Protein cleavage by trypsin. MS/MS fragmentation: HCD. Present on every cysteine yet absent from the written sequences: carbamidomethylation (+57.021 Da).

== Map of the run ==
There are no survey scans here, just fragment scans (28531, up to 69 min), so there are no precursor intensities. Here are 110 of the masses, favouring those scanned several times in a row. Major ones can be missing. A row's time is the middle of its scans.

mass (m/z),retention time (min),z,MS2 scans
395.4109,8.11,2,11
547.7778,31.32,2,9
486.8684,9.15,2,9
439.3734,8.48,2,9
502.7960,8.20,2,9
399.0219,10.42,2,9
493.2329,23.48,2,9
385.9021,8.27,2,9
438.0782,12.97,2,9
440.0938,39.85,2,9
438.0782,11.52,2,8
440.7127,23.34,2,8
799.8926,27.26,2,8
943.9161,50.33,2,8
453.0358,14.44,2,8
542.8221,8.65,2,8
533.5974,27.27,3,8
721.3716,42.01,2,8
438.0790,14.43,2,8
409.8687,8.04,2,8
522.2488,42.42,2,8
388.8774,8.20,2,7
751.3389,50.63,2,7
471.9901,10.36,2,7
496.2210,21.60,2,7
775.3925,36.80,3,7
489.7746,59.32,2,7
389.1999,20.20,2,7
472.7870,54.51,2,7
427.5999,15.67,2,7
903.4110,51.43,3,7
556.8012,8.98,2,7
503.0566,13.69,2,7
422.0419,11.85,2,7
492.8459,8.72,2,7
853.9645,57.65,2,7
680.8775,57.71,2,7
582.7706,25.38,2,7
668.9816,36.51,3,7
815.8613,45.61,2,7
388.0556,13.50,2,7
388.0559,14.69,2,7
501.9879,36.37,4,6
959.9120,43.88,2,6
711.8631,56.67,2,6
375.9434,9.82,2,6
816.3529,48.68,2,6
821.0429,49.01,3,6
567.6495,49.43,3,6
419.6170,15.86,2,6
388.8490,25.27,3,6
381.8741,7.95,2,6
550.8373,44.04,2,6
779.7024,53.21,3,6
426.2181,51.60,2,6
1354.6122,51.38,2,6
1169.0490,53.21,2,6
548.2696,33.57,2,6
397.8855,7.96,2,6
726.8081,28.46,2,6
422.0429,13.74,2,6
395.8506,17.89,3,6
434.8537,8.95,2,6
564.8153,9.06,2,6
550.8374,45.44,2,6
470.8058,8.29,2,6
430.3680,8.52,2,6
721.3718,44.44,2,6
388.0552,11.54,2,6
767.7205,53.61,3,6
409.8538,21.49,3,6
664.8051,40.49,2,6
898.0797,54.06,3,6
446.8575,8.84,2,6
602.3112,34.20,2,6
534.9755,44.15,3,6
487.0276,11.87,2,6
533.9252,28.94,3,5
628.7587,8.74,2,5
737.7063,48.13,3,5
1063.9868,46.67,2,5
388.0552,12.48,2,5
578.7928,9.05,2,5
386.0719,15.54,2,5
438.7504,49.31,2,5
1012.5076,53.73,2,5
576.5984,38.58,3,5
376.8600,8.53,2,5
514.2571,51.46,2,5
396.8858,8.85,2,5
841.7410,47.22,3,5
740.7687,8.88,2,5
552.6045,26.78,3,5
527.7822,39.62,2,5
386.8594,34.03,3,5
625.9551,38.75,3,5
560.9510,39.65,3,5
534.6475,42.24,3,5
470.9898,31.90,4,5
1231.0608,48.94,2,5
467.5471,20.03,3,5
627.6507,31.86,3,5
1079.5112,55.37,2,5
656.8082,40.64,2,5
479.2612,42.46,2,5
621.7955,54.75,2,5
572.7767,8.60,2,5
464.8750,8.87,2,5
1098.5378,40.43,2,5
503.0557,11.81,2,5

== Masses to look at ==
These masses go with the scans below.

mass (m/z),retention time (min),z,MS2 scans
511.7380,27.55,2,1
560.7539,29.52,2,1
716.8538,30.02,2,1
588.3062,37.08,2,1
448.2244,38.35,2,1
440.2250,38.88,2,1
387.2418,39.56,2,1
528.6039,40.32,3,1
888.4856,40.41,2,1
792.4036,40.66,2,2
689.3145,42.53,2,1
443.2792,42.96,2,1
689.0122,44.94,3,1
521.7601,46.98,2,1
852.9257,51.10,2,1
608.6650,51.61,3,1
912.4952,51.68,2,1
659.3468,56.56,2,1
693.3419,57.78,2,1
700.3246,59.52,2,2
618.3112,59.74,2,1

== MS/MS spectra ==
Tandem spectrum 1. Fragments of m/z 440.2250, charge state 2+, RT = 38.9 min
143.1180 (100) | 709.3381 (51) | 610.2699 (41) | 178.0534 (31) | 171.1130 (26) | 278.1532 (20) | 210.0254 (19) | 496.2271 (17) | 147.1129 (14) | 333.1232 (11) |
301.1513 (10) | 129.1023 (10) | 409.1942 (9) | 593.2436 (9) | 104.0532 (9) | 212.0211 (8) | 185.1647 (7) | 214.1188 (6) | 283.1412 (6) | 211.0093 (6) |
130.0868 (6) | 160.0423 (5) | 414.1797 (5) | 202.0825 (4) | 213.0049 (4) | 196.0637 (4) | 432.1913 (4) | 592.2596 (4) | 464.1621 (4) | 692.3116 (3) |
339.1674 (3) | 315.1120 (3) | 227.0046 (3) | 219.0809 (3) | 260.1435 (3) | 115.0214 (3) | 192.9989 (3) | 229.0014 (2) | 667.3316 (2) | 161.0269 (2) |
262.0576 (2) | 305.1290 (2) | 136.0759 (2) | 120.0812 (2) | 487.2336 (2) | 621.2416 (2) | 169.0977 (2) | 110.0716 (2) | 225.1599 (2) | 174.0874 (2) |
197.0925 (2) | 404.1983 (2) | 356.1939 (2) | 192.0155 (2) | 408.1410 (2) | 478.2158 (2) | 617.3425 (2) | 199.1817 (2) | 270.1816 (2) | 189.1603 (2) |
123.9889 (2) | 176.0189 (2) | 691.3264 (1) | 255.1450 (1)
Suggested sequence: GLVNSMMK
Estimated confidence: 99%
Assigned peaks:
143.1180 a2
709.3381 y6
610.2699 y5
171.1130 b2
278.1532 y2
496.2271 y4
147.1129 y1
333.1232 int NSM
301.1513 int VNS
129.1023 y1-H2O
409.1942 y3
593.2436 y5-NH3
104.0532 imm. M
214.1188 int VN
283.1412 int VNS-H2O
130.0868 y1-NH3
202.0825 int NS
432.1913 int VNSM
592.2596 y5-H2O
464.1621 int NSMM
692.3116 y6-NH3
315.1120 int NSM-H2O
219.0809 int SM
260.1435 y2-H2O
174.0874 int NS-CO
478.2158 y4-H2O
270.1816 b3
691.3264 y6-H2O

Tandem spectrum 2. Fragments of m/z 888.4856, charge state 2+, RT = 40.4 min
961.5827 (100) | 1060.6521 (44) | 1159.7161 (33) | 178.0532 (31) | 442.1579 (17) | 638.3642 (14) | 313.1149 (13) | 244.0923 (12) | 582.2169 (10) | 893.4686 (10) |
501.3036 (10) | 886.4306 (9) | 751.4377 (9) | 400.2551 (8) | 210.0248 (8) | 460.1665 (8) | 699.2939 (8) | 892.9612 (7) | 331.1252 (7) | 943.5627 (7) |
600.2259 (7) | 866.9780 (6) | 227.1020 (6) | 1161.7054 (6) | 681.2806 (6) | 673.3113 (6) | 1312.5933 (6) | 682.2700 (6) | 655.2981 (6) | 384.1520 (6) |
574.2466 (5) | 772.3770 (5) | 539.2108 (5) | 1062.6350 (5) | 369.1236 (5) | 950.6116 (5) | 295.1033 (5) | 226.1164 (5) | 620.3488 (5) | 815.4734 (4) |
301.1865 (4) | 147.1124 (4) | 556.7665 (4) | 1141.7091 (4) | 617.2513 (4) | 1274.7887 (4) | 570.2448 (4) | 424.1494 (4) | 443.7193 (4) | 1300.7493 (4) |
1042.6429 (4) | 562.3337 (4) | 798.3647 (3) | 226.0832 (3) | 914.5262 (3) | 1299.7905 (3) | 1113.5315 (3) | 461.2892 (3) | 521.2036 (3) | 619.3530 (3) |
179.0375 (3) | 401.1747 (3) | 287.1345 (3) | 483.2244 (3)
Suggested sequence: ESN(deam)ERVVPIIHTGPVK
Estimated confidence: 90%
Assigned peaks:
961.5827 y9
1060.6521 y10
1159.7161 y11
638.3642 y6
501.3036 y5
751.4377 y7
400.2551 y4
699.2939 b6-NH3
943.5627 y9-H2O
600.2259 b5-NH3
620.3488 y6-H2O
147.1124 y1
1141.7091 y11-H2O
617.2513 b5
1042.6429 y10-H2O
562.3337 int PIIHT
798.3647 b7-NH3
461.2892 int PIIH
619.3530 int PIIHTG
401.1747 int N(deam)ER

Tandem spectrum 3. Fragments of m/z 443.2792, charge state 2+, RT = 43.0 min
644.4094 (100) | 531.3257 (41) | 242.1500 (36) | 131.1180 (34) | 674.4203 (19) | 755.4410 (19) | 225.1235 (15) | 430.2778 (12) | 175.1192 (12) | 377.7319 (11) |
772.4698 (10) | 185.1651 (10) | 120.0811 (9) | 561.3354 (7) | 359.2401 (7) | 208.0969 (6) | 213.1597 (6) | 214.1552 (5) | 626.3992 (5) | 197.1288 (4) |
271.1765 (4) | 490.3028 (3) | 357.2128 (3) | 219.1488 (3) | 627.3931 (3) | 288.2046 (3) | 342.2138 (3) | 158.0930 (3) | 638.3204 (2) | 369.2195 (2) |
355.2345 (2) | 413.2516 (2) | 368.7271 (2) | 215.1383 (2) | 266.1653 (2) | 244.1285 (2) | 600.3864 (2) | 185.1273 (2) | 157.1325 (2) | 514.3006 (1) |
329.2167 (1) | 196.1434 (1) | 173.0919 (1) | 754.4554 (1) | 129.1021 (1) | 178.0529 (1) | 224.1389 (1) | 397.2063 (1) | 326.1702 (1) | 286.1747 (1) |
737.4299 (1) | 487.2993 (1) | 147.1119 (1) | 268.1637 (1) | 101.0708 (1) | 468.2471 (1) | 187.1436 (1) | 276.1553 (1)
Suggested sequence: LQLTAALR
Estimated confidence: 99%
Assigned peaks:
644.4094 y6
531.3257 y5
242.1500 b2
755.4410 y7-NH3
225.1235 b2-NH3
430.2778 y4
175.1192 y1
377.7319 y7-H2O^2
772.4698 y7
359.2401 y3
214.1552 a2
626.3992 y6-H2O
197.1288 int LT-H2O
271.1765 y2-NH3
357.2128 int LTAA
288.2046 y2
342.2138 y3-NH3
158.0930 y1-NH3
355.2345 b3
413.2516 y4-NH3
215.1383 int LT
266.1653 y5^2
244.1285 int TAA
185.1273 int AL
157.1325 int AL-CO
514.3006 y5-NH3
173.0919 int TA
754.4554 y7-H2O
224.1389 b2-H2O
286.1747 int LTA
268.1637 int LTA-H2O
101.0708 imm. Q
187.1436 int LT-CO

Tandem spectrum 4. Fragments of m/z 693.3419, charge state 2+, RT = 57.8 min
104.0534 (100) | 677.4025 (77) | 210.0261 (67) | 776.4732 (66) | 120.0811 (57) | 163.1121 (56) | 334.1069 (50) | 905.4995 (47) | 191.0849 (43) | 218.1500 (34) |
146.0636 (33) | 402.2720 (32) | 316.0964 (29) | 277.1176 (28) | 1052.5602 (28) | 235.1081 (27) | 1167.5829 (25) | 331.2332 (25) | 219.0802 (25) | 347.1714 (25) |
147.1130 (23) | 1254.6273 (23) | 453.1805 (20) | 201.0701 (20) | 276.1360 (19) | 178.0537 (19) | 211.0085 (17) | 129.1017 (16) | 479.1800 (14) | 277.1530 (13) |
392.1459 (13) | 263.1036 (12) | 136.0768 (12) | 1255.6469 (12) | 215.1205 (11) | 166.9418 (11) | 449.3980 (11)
Suggested sequence: MSDFEVFQALAK
Estimated confidence: 99%
Assigned peaks:
104.0534 imm. M
677.4025 y6
776.4732 y7
120.0811 imm. F
334.1069 b3
905.4995 y8
191.0849 a2
218.1500 y2
402.2720 y4
316.0964 b3-H2O
277.1176 int FE
1052.5602 y9
235.1081 int DF-CO
1167.5829 y10
331.2332 y3
219.0802 b2
347.1714 int FQA
147.1130 y1
1254.6273 y11
201.0701 b2-H2O
276.1360 int FQ
129.1017 y1-H2O
479.1800 int SDFE
392.1459 int DFE
263.1036 int DF

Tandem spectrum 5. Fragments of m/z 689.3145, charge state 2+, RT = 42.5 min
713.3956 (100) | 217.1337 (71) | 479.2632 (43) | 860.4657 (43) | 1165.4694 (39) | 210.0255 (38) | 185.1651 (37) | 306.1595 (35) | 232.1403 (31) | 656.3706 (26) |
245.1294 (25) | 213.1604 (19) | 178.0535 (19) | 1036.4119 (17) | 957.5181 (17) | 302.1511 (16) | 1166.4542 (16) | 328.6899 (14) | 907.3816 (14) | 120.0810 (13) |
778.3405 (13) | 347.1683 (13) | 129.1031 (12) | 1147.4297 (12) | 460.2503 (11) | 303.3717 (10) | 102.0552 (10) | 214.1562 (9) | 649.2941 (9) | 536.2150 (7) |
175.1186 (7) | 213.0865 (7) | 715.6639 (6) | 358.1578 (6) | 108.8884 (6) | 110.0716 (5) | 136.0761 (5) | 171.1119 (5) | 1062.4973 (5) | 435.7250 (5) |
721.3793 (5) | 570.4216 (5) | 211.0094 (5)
Suggested sequence: LVEEEELDDMR
Estimated confidence: 99%
Assigned peaks:
1165.4694 y9
185.1651 a2
306.1595 y2
213.1604 b2
1036.4119 y8
907.3816 y7
778.3405 y6
102.0552 imm. E
649.2941 y5
536.2150 y4
175.1186 y1

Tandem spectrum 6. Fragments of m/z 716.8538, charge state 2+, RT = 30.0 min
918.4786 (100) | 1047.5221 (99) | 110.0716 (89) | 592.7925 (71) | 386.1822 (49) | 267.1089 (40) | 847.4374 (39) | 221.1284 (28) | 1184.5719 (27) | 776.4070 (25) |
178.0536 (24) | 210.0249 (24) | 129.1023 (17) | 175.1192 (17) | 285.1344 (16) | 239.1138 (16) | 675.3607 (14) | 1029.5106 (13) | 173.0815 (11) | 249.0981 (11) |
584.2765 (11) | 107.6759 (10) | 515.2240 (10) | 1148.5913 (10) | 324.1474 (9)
Suggested sequence: TFHEAATSHYIR
Estimated confidence: 99%
Assigned peaks:
918.4786 y8
1047.5221 y9
110.0716 imm. H
592.7925 y10^2
386.1822 b3
267.1089 int HE
847.4374 y7
221.1284 a2
1184.5719 y10
776.4070 y6
175.1192 y1
285.1344 int FH
239.1138 int HE-CO
675.3607 y5
1029.5106 y9-H2O
249.0981 int HE-H2O
584.2765 y10-NH3^2
515.2240 b4

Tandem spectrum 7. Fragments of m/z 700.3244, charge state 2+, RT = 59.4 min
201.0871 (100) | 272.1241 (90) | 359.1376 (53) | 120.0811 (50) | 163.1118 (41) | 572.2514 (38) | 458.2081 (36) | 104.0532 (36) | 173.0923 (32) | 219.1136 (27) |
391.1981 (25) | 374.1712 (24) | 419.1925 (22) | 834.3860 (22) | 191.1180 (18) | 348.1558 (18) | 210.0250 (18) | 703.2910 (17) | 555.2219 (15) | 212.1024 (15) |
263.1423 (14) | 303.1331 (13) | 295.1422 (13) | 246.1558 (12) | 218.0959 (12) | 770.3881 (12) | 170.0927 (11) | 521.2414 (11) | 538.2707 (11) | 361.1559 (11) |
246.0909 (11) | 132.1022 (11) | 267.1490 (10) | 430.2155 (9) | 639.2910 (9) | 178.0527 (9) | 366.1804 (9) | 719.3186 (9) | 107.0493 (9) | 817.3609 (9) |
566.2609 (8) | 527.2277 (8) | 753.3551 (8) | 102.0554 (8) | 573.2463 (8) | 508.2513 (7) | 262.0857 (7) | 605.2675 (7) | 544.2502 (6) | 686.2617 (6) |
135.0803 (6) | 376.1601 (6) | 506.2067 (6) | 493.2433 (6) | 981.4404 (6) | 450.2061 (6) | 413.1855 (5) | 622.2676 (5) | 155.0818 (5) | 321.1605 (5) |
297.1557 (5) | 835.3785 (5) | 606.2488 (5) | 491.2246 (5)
Suggested sequence: AEAFFPNM(ox)VNML
Estimated confidence: 98%
Assigned peaks:
201.0871 b2
272.1241 b3
359.1376 int PNM(ox)
120.0811 imm. F
572.2514 int PNM(ox)VN
458.2081 int PNM(ox)V
104.0532 imm. M
173.0923 a2
391.1981 a4
419.1925 b4
834.3860 y7
348.1558 int EAF
703.2910 int PNM(ox)VNM
263.1423 y2
770.3881 y7-CH4SO
361.1559 int NM(ox)V
132.1022 y1
366.1804 int AFF
817.3609 y7-NH3
566.2609 b5
102.0554 imm. E
506.2067 int FPNM(ox)

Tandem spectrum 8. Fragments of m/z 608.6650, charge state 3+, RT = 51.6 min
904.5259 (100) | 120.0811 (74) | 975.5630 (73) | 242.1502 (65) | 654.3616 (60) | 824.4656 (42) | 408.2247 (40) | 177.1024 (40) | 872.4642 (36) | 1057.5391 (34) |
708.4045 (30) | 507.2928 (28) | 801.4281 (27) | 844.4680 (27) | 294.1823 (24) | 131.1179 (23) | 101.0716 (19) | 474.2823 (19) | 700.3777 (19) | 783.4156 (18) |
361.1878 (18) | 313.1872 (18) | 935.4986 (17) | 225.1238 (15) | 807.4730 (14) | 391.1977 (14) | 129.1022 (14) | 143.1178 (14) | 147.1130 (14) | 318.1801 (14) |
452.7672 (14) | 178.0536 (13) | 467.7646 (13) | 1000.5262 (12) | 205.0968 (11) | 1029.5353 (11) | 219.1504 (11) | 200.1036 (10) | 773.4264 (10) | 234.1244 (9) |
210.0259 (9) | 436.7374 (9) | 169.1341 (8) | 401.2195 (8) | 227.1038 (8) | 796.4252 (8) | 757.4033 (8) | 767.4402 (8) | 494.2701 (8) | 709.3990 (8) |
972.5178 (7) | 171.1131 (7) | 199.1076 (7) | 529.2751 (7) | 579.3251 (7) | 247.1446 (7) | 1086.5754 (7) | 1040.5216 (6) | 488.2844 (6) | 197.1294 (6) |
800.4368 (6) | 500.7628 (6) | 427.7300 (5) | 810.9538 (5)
Suggested sequence: GFLRPETAQGIFVNFK
Estimated confidence: 99%
Assigned peaks:
120.0811 imm. F
654.3616 y5
824.4656 y7
408.2247 y3
177.1024 a2
872.4642 b8
1057.5391 b10
507.2928 y4
801.4281 b7
844.4680 a8
294.1823 y2
101.0716 imm. Q
474.2823 b4
700.3777 b6
783.4156 b7-H2O
361.1878 int FVN
935.4986 y8-NH3
391.1977 y3-NH3
129.1022 y1-H2O
143.1178 int GI-CO
147.1130 y1
318.1801 b3
1000.5262 b9
205.0968 b2
219.1504 int FV-CO
200.1036 int AQ
773.4264 a7
436.7374 b8^2
401.2195 b7^2
227.1038 int PE
757.4033 b14-NH3^2
767.4402 y6
171.1131 int GI
199.1076 int PE-CO
529.2751 b10^2
247.1446 int FV
1040.5216 b10-NH3
500.7628 b9^2
427.7300 b8-H2O^2
Likely co-fragmented peptide: LQAPVTLFTAR, charge 2, m/z 608.86; its peaks: b2 242.1502, b3 313.1872, y4 494.2701, y6 708.4045, y7 807.4730, y8 904.5259, y9 975.5630

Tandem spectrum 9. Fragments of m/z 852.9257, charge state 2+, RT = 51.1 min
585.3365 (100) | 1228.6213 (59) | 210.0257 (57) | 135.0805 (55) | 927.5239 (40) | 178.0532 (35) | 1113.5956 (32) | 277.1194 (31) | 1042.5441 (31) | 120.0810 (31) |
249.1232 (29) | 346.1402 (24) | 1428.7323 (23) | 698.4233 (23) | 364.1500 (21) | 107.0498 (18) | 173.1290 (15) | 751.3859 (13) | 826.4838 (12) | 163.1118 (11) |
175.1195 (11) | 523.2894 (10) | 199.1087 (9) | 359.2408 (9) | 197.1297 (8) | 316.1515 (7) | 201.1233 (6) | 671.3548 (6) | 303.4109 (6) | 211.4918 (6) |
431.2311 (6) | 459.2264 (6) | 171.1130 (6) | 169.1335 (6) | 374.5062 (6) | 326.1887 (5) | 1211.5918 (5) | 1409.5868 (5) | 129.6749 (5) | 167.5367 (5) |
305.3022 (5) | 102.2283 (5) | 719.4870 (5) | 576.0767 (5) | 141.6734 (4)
Suggested sequence: FESIDADTQIPEALR
Estimated confidence: 99%
Assigned peaks:
585.3365 y5
1228.6213 y11
927.5239 y8
1113.5956 y10
277.1194 b2
1042.5441 y9
120.0810 imm. F
249.1232 a2
346.1402 b3-H2O
1428.7323 y13
698.4233 y6
364.1500 b3
173.1290 int SI-CO
826.4838 y7
175.1195 y1
359.2408 y3
316.1515 int SID
201.1233 int SI
671.3548 y12^2
459.2264 b4-H2O
1211.5918 y11-NH3

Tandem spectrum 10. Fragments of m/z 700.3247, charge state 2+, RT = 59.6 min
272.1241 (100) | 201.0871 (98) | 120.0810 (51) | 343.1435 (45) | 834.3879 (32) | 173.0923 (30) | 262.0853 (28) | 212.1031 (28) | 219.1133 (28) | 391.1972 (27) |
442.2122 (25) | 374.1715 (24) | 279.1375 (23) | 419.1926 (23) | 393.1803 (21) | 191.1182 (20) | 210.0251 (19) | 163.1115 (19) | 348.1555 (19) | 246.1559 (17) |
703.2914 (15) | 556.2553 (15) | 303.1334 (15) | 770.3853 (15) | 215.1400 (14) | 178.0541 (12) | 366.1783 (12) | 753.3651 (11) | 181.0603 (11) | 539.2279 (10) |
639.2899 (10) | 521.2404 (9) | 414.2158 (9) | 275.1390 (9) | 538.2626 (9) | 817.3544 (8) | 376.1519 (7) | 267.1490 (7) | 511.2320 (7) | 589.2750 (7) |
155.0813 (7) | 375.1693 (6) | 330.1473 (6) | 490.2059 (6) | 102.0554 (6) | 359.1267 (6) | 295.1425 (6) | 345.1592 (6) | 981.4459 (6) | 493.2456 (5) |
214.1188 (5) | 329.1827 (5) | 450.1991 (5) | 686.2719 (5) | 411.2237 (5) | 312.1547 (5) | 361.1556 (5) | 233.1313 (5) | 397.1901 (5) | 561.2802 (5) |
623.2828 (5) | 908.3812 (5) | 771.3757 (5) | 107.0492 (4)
Same precursor as scan 7 and at about the same time. A modification may sit on another residue here, which would move the fragments between the two sites. Shared peaks include scan 7's b2, b3, b4 and y7.
Suggested sequence: AEAFFPNMVNM(ox)L
Estimated confidence: 99%
Assigned peaks:
272.1241 b3
201.0871 b2
120.0810 imm. F
343.1435 int PNM
834.3879 y7
173.0923 a2
262.0853 int NM(ox)
212.1031 int PN
219.1133 int AF
391.1972 a4
442.2122 int PNMV
279.1375 y2
419.1926 b4
393.1803 y3
191.1182 int AF-CO
348.1555 int EAF
703.2914 int PNMVNM(ox)
556.2553 int PNMVN
770.3853 y7-CH4SO
215.1400 y2-CH4SO
366.1783 int AFF
817.3544 y7-NH3
376.1519 y3-NH3
267.1490 int FF-CO
375.1693 y3-H2O
330.1473 int EAF-H2O
102.0554 imm. E
295.1425 int FF
345.1592 int NMV
981.4459 y8
214.1188 int VN
329.1827 y3-CH4SO
361.1556 int VNM(ox)
623.2828 y5

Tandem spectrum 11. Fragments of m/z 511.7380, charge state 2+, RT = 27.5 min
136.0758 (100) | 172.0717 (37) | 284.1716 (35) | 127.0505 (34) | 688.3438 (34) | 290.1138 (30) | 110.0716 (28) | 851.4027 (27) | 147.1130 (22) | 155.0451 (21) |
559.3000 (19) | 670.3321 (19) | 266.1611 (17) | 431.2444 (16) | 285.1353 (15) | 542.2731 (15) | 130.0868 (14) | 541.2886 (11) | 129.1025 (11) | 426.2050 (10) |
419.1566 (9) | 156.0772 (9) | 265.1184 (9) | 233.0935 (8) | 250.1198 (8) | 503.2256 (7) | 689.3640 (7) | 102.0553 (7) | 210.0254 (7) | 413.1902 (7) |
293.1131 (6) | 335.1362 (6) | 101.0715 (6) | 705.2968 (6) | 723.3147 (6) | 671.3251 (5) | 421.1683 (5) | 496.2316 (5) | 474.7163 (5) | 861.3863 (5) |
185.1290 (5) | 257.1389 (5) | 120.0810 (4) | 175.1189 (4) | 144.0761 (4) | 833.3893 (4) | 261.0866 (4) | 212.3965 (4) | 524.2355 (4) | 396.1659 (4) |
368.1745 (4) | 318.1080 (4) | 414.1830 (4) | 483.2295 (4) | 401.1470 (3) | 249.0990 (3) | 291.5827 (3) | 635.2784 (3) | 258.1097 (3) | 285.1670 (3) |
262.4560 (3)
Suggested sequence: GNYEQFHK
Estimated confidence: 99%
Assigned peaks:
136.0758 imm. Y
172.0717 b2
284.1716 y2
688.3438 y5
110.0716 imm. H
851.4027 y6
147.1130 y1
155.0451 b2-NH3
559.3000 y4
670.3321 y5-H2O
266.1611 y2-H2O
431.2444 y3
285.1353 int FH
542.2731 y4-NH3
130.0868 y1-NH3
541.2886 y4-H2O
129.1025 y1-H2O
426.2050 y6^2
265.1184 int YE-CO
503.2256 precursor-NH3^2
102.0553 imm. E
293.1131 int YE
335.1362 b3
101.0715 imm. Q
671.3251 y5-NH3
474.7163 y7-NH3^2
257.1389 int FH-CO
120.0810 imm. F
144.0761 a2
833.3893 y6-H2O
318.1080 b3-NH3
483.2295 y7^2
258.1097 int EQ

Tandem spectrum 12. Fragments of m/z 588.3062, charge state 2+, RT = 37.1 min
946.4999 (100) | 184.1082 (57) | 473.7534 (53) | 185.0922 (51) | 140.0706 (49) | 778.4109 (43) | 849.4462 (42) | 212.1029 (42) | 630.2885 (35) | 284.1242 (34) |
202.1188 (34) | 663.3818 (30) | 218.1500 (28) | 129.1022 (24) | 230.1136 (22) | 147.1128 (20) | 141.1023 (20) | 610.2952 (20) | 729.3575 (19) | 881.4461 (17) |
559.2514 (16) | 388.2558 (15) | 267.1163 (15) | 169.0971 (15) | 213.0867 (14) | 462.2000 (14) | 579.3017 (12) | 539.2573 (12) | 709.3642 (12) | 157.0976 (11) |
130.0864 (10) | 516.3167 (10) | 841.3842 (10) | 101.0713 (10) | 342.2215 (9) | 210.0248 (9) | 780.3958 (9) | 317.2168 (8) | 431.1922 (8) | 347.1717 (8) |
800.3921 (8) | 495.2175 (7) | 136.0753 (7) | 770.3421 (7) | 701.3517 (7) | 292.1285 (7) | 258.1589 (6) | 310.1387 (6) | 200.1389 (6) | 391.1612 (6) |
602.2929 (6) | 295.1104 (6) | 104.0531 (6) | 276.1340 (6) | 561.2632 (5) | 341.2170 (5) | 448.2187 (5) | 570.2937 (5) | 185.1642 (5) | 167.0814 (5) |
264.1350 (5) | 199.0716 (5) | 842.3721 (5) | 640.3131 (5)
Suggested sequence: QTPADFQAVAK
Estimated confidence: 99%
Assigned peaks:
946.4999 y9
473.7534 y9^2
778.4109 y7
849.4462 y8
212.1029 b2-H2O
630.2885 int PADFQA
284.1242 int PAD
202.1188 a2
663.3818 y6
218.1500 y2
129.1022 y1-H2O
230.1136 b2
147.1128 y1
141.1023 int PA-CO
559.2514 int PADFQ
388.2558 y4
169.0971 int PA
213.0867 b2-NH3
462.2000 int ADFQ
579.3017 precursor-H2O^2
130.0864 y1-NH3
516.3167 y5
841.3842 b8-H2O
101.0713 a1
317.2168 y3
431.1922 int PADF
347.1717 int FQA
495.2175 b5-H2O
770.3421 b7-H2O
310.1387 b3-NH3
200.1389 y2-H2O
391.1612 int DFQ
276.1340 int FQ
842.3721 b8-NH3

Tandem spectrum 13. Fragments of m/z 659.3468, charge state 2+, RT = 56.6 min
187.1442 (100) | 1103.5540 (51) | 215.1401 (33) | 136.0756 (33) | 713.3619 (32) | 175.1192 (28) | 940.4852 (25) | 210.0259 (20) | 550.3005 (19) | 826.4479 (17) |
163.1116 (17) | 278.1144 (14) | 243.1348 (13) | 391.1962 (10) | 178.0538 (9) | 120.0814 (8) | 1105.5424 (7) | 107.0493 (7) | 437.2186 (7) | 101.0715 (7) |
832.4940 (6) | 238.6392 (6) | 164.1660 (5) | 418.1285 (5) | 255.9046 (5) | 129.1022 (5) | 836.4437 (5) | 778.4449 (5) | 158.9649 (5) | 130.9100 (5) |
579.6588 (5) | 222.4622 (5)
Suggested sequence: TIYNLYIFDR
Estimated confidence: 99%
Assigned peaks:
187.1442 a2
1103.5540 y8
215.1401 b2
136.0756 imm. Y
713.3619 y5
175.1192 y1
940.4852 y7
550.3005 y4
826.4479 y6
278.1144 int YN
391.1962 int IYN
120.0814 imm. F
437.2186 y3

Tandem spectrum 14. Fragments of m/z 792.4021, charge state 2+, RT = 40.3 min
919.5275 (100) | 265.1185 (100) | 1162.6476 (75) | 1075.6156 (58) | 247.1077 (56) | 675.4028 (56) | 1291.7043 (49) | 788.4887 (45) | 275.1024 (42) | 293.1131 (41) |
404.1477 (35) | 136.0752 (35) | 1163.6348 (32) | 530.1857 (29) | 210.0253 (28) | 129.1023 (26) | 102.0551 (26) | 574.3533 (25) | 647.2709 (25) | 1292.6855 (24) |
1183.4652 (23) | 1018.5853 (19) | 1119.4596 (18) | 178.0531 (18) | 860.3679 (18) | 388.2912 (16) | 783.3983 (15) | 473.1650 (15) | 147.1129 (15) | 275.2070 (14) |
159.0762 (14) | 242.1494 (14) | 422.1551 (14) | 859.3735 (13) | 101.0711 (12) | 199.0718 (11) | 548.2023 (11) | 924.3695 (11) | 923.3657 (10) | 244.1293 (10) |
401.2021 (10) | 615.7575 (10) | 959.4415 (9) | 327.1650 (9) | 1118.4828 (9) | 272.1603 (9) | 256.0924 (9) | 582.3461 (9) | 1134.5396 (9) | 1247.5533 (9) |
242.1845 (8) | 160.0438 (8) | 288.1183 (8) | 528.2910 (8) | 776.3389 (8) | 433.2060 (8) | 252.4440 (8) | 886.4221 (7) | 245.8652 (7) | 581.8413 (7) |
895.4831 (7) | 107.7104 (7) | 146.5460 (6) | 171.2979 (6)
Suggested sequence: EYESGVMLTGELKK
Estimated confidence: 99%
Assigned peaks:
919.5275 y8
265.1185 a2
1162.6476 y11
1075.6156 y10
675.4028 y6
788.4887 y7
275.1024 b2-H2O
293.1131 b2
404.1477 b3-H2O
136.0752 imm. Y
129.1023 y1-H2O
102.0551 a1
574.3533 y5
647.2709 b6-H2O
1018.5853 y9
388.2912 y3
783.3983 precursor-H2O^2
147.1129 y1
275.2070 y2
159.0762 int TG
422.1551 b3
548.2023 b5-H2O
244.1293 int SGV
401.2021 int LTGE
272.1603 int LTG
242.1845 int LK
288.1183 int TGE

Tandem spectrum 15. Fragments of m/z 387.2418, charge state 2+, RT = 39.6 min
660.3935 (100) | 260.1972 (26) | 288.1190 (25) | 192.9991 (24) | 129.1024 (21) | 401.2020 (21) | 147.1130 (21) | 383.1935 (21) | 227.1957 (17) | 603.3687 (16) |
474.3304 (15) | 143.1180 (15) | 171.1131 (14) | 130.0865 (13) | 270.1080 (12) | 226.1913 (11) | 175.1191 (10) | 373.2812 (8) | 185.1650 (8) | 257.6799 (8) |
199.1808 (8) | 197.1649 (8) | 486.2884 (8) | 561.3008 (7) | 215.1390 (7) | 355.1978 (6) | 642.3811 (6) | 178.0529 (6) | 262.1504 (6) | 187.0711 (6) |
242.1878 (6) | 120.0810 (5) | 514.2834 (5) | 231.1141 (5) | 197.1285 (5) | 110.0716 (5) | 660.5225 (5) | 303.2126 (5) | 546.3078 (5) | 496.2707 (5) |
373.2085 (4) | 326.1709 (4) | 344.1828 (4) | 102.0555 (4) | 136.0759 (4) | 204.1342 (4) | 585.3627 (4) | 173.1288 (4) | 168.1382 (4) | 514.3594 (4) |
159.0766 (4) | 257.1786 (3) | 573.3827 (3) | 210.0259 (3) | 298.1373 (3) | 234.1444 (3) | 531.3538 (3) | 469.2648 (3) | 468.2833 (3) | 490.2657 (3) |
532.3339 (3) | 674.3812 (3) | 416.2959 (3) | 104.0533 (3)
Suggested sequence: LGETLLK
Estimated confidence: 99%
Assigned peaks:
660.3935 y6
260.1972 y2
288.1190 int GET
129.1024 y1-H2O
401.2020 b4
147.1130 y1
383.1935 b4-H2O
603.3687 y5
474.3304 y4
143.1180 a2
171.1131 b2
130.0865 y1-NH3
270.1080 int GET-H2O
373.2812 y3
215.1390 int TL
642.3811 y6-H2O
187.0711 int GE
242.1878 y2-H2O
514.2834 b5
197.1285 int TL-H2O
373.2085 a4
326.1709 int ETL-H2O
344.1828 int ETL
102.0555 imm. E
585.3627 y5-H2O
159.0766 int GE-CO

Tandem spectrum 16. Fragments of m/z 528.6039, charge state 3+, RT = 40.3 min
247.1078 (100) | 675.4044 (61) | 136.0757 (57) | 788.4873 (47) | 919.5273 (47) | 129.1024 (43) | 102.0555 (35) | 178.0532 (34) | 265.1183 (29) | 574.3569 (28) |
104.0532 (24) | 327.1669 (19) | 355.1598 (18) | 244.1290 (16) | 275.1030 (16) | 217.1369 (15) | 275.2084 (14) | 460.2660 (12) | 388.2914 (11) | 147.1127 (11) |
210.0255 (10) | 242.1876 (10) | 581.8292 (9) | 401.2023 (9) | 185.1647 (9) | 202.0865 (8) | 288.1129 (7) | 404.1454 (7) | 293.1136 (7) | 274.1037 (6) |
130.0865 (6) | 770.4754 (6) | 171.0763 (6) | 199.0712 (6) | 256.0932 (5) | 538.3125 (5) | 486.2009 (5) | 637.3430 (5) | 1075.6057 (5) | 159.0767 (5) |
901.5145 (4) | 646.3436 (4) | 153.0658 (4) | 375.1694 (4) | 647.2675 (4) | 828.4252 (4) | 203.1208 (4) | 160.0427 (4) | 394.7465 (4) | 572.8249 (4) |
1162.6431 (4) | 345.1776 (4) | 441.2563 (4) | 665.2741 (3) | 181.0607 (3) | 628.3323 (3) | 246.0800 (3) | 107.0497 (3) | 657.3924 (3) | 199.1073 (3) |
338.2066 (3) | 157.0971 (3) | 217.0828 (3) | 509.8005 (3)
The same neutral mass as scan 14, in a different charge state and at about the same time. Shared peaks include that scan's y2, y3, y5, y6, y7, y8, y10 and y11.
Suggested sequence: EYESGVMLTGELKK
Estimated confidence: 99%
Assigned peaks:
675.4044 y6
136.0757 imm. Y
788.4873 y7
919.5273 y8
129.1024 y1-H2O
102.0555 a1
265.1183 a2
574.3569 y5
104.0532 imm. M
244.1290 int SGV
275.1030 b2-H2O
275.2084 y2
460.2660 y8^2
388.2914 y3
147.1127 y1
242.1876 int LK
581.8292 y11^2
401.2023 int LTGE
404.1454 b3-H2O
293.1136 b2
274.1037 int ESG
130.0865 y1-NH3
770.4754 y7-H2O
199.0712 int ES-H2O
256.0932 int ESG-H2O
538.3125 y10^2
637.3430 y12-H2O^2
1075.6057 y10
159.0767 int TG
901.5145 y8-H2O
646.3436 y12^2
375.1694 int SGVM
647.2675 b6-H2O
394.7465 y7^2
572.8249 y11-H2O^2
1162.6431 y11
665.2741 b6
657.3924 y6-H2O
338.2066 y6^2
157.0971 int GV
217.0828 int ES
509.8005 y9^2

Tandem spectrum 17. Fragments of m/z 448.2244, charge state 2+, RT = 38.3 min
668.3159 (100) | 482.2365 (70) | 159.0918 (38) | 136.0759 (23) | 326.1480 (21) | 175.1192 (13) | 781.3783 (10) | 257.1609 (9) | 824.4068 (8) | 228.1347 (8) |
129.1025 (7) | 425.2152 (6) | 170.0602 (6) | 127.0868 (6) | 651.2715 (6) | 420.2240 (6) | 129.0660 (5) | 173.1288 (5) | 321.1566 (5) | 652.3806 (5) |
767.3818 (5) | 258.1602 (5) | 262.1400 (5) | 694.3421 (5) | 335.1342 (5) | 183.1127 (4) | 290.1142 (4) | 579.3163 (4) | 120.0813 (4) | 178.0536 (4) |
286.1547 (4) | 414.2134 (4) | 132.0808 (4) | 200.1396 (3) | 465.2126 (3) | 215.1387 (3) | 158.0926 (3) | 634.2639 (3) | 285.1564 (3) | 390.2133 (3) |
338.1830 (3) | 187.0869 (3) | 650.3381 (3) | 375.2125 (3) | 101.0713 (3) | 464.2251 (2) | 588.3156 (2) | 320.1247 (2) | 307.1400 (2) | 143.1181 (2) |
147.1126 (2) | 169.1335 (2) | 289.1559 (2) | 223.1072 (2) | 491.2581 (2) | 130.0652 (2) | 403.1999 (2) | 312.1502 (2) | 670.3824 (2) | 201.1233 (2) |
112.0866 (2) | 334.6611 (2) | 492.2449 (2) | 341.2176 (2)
Suggested sequence: AGVWGSYR
Estimated confidence: 99%
Assigned peaks:
668.3159 y5
482.2365 y4
159.0918 imm. W
136.0759 imm. Y
326.1480 y5-NH3^2
175.1192 y1
824.4068 y7
228.1347 b3
425.2152 y3
129.0660 b2
321.1566 y2-NH3
767.3818 y6
258.1602 int VW-CO
286.1547 int VW
414.2134 b4
200.1396 a3
465.2126 y4-NH3
158.0926 y1-NH3
338.1830 y2
101.0713 a2
464.2251 y4-H2O
112.0866 imm. R-NH3
334.6611 y5^2

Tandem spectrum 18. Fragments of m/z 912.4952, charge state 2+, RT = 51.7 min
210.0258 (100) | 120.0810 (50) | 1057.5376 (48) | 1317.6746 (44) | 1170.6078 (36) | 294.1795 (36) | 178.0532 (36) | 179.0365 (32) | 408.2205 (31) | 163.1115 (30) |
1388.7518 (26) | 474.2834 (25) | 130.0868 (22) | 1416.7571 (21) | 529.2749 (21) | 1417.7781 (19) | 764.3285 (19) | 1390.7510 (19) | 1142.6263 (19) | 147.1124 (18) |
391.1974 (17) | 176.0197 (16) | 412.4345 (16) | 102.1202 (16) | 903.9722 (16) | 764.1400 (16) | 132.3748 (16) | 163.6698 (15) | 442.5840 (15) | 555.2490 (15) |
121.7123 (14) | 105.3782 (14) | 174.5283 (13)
The same neutral mass as scan 8, in a different charge state and at about the same time. The peaks in common include that scan's b4, b10, b10^2, y1, y2 and y3.
Suggested sequence: GFLRPETAQGIFVNFK
Estimated confidence: 90%
Assigned peaks:
120.0810 imm. F
1057.5376 b10
1317.6746 b12
1170.6078 b11
294.1795 y2
408.2205 y3
474.2834 b4
130.0868 y1-NH3
1416.7571 b13
529.2749 b10^2
1142.6263 a11
147.1124 y1
391.1974 y3-NH3
903.9722 precursor-NH3^2

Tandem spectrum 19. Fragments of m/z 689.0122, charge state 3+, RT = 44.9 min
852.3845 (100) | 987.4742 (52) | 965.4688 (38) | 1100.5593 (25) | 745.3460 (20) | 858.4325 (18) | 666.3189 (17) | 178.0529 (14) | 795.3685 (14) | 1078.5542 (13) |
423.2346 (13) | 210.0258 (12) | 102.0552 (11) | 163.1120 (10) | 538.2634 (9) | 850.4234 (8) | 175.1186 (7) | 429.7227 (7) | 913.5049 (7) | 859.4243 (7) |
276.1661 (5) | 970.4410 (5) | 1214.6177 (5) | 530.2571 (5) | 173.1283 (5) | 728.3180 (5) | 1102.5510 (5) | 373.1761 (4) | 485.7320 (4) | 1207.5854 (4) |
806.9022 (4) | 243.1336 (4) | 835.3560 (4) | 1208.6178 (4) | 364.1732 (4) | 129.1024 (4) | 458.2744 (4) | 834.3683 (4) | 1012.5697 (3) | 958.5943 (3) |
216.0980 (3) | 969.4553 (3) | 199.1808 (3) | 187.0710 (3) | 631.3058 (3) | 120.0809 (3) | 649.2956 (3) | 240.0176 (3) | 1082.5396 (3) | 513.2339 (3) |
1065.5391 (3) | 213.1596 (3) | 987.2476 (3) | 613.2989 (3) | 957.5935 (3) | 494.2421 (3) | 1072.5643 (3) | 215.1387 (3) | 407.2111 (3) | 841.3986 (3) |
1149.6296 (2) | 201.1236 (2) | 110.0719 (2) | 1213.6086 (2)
Suggested sequence: KGESQTNIEILGEQDFTR
Estimated confidence: 99%
Assigned peaks:
852.3845 y7
987.4742 b9
965.4688 y8
1100.5593 b10
745.3460 b7
858.4325 b8
666.3189 y5
795.3685 y6
1078.5542 y9
423.2346 y3
102.0552 imm. E
538.2634 y4
175.1186 y1
429.7227 b8^2
276.1661 y2
970.4410 b9-NH3
530.2571 b5
728.3180 b7-NH3
373.1761 b7^2
485.7320 b9-NH3^2
1207.5854 y10
243.1336 int IE
835.3560 y7-NH3
364.1732 b7-H2O^2
834.3683 y7-H2O
216.0980 int SQ
969.4553 b9-H2O
187.0710 int GE
631.3058 b6
120.0809 imm. F
649.2956 y5-NH3
1082.5396 b10-H2O
513.2339 b5-NH3
613.2989 b6-H2O
494.2421 b9^2
1072.5643 a10
215.1387 int IE-CO
841.3986 b8-NH3

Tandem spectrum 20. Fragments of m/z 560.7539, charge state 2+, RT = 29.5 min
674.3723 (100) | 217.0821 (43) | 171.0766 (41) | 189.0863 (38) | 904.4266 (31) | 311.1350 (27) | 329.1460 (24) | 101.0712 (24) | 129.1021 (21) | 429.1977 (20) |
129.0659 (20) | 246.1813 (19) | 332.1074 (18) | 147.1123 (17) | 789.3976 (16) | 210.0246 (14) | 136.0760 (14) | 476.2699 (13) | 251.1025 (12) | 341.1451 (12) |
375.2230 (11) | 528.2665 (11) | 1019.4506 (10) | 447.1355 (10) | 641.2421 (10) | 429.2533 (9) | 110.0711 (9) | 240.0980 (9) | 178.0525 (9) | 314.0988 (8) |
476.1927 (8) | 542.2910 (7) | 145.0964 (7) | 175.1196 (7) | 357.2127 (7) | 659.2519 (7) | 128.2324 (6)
Suggested sequence: TDDDPTTEVK
Estimated confidence: 99%
Assigned peaks:
674.3723 y6
217.0821 b2
189.0863 a2
904.4266 y8
129.1021 y1-H2O
429.1977 int PTTE
246.1813 y2
332.1074 b3
147.1123 y1
789.3976 y7
476.2699 y4
375.2230 y3
528.2665 int PTTEV
1019.4506 y9
447.1355 b4
314.0988 b3-H2O
357.2127 y3-H2O

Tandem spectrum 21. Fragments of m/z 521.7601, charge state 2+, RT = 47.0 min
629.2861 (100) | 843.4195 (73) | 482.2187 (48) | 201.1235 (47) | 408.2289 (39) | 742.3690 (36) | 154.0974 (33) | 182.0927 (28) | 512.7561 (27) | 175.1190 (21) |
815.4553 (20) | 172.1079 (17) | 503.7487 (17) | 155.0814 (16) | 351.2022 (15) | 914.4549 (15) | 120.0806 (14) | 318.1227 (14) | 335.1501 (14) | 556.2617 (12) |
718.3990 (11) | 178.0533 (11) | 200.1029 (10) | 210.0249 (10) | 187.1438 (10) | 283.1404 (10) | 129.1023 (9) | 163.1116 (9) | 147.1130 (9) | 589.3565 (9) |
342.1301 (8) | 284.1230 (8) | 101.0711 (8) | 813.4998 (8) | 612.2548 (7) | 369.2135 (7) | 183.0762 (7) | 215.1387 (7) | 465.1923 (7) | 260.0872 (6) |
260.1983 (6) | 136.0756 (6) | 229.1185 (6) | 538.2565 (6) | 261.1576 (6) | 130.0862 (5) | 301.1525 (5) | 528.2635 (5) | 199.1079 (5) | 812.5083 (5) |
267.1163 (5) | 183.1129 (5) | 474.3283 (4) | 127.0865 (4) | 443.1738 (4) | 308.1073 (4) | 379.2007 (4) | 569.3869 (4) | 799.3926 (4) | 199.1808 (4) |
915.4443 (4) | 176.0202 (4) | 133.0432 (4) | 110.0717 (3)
Suggested sequence: QATLFFCR
Estimated confidence: 99%
Assigned peaks:
629.2861 y4
843.4195 y6
482.2187 y3
408.2289 int LFF
742.3690 y5
182.0927 b2-H2O
512.7561 precursor-H2O^2
175.1190 y1
172.1079 a2
914.4549 y7
120.0806 imm. F
318.1227 y2-NH3
335.1501 y2
200.1029 b2
187.1438 int TL-CO
283.1404 b3-H2O
284.1230 b3-NH3
101.0711 a1
612.2548 y4-NH3
183.0762 b2-NH3
215.1387 int TL
465.1923 y3-NH3
261.1576 int LF
301.1525 b3
308.1073 int FC
133.0432 imm. C(cam)

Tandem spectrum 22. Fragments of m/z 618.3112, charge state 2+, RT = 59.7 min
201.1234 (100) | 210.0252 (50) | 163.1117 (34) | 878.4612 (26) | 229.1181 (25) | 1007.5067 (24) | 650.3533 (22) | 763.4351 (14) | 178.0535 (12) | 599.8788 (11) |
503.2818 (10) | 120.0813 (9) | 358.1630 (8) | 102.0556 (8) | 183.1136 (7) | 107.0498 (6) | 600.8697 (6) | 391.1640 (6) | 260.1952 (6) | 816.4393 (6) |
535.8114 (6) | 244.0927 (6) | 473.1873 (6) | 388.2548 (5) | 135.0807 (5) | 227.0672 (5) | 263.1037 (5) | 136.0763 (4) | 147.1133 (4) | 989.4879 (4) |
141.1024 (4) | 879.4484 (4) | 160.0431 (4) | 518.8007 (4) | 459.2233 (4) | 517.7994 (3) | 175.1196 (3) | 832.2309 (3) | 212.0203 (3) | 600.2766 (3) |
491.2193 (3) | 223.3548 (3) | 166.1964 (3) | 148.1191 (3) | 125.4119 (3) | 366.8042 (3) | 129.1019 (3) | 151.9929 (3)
Suggested sequence: DLEDLFDQLK
Estimated confidence: 99%
Assigned peaks:
201.1234 a2
878.4612 y7
229.1181 b2
1007.5067 y8
650.3533 y5
763.4351 y6
503.2818 y4
120.0813 imm. F
358.1630 b3
102.0556 imm. E
391.1640 int FDQ
260.1952 y2
244.0927 int DQ
473.1873 b4
388.2548 y3
263.1037 int FD
147.1133 y1
989.4879 y8-H2O
129.1019 y1-H2O

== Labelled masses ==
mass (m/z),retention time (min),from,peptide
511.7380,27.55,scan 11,GNYEQFHK
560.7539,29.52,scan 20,TDDDPTTEVK
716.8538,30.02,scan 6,TFHEAATSHYIR
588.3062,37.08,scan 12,QTPADFQAVAK
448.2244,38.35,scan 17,AGVWGSYR
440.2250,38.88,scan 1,GLVNSMMK
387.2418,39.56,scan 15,LGETLLK
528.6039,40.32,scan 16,EYESGVMLTGELKK
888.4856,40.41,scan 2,ESN(deam)ERVVPIIHTGPVK
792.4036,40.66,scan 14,EYESGVMLTGELKK
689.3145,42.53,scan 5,LVEEEELDDMR
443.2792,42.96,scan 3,LQLTAALR
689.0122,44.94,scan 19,KGESQTNIEILGEQDFTR
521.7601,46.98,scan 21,QATLFFCR
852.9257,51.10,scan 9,FESIDADTQIPEALR
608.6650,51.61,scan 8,GFLRPETAQGIFVNFK
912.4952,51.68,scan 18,GFLRPETAQGIFVNFK
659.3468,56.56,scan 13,TIYNLYIFDR
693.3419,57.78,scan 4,MSDFEVFQALAK
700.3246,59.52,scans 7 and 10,AEAFFPNMVNM(ox)L
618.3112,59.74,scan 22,DLEDLFDQLK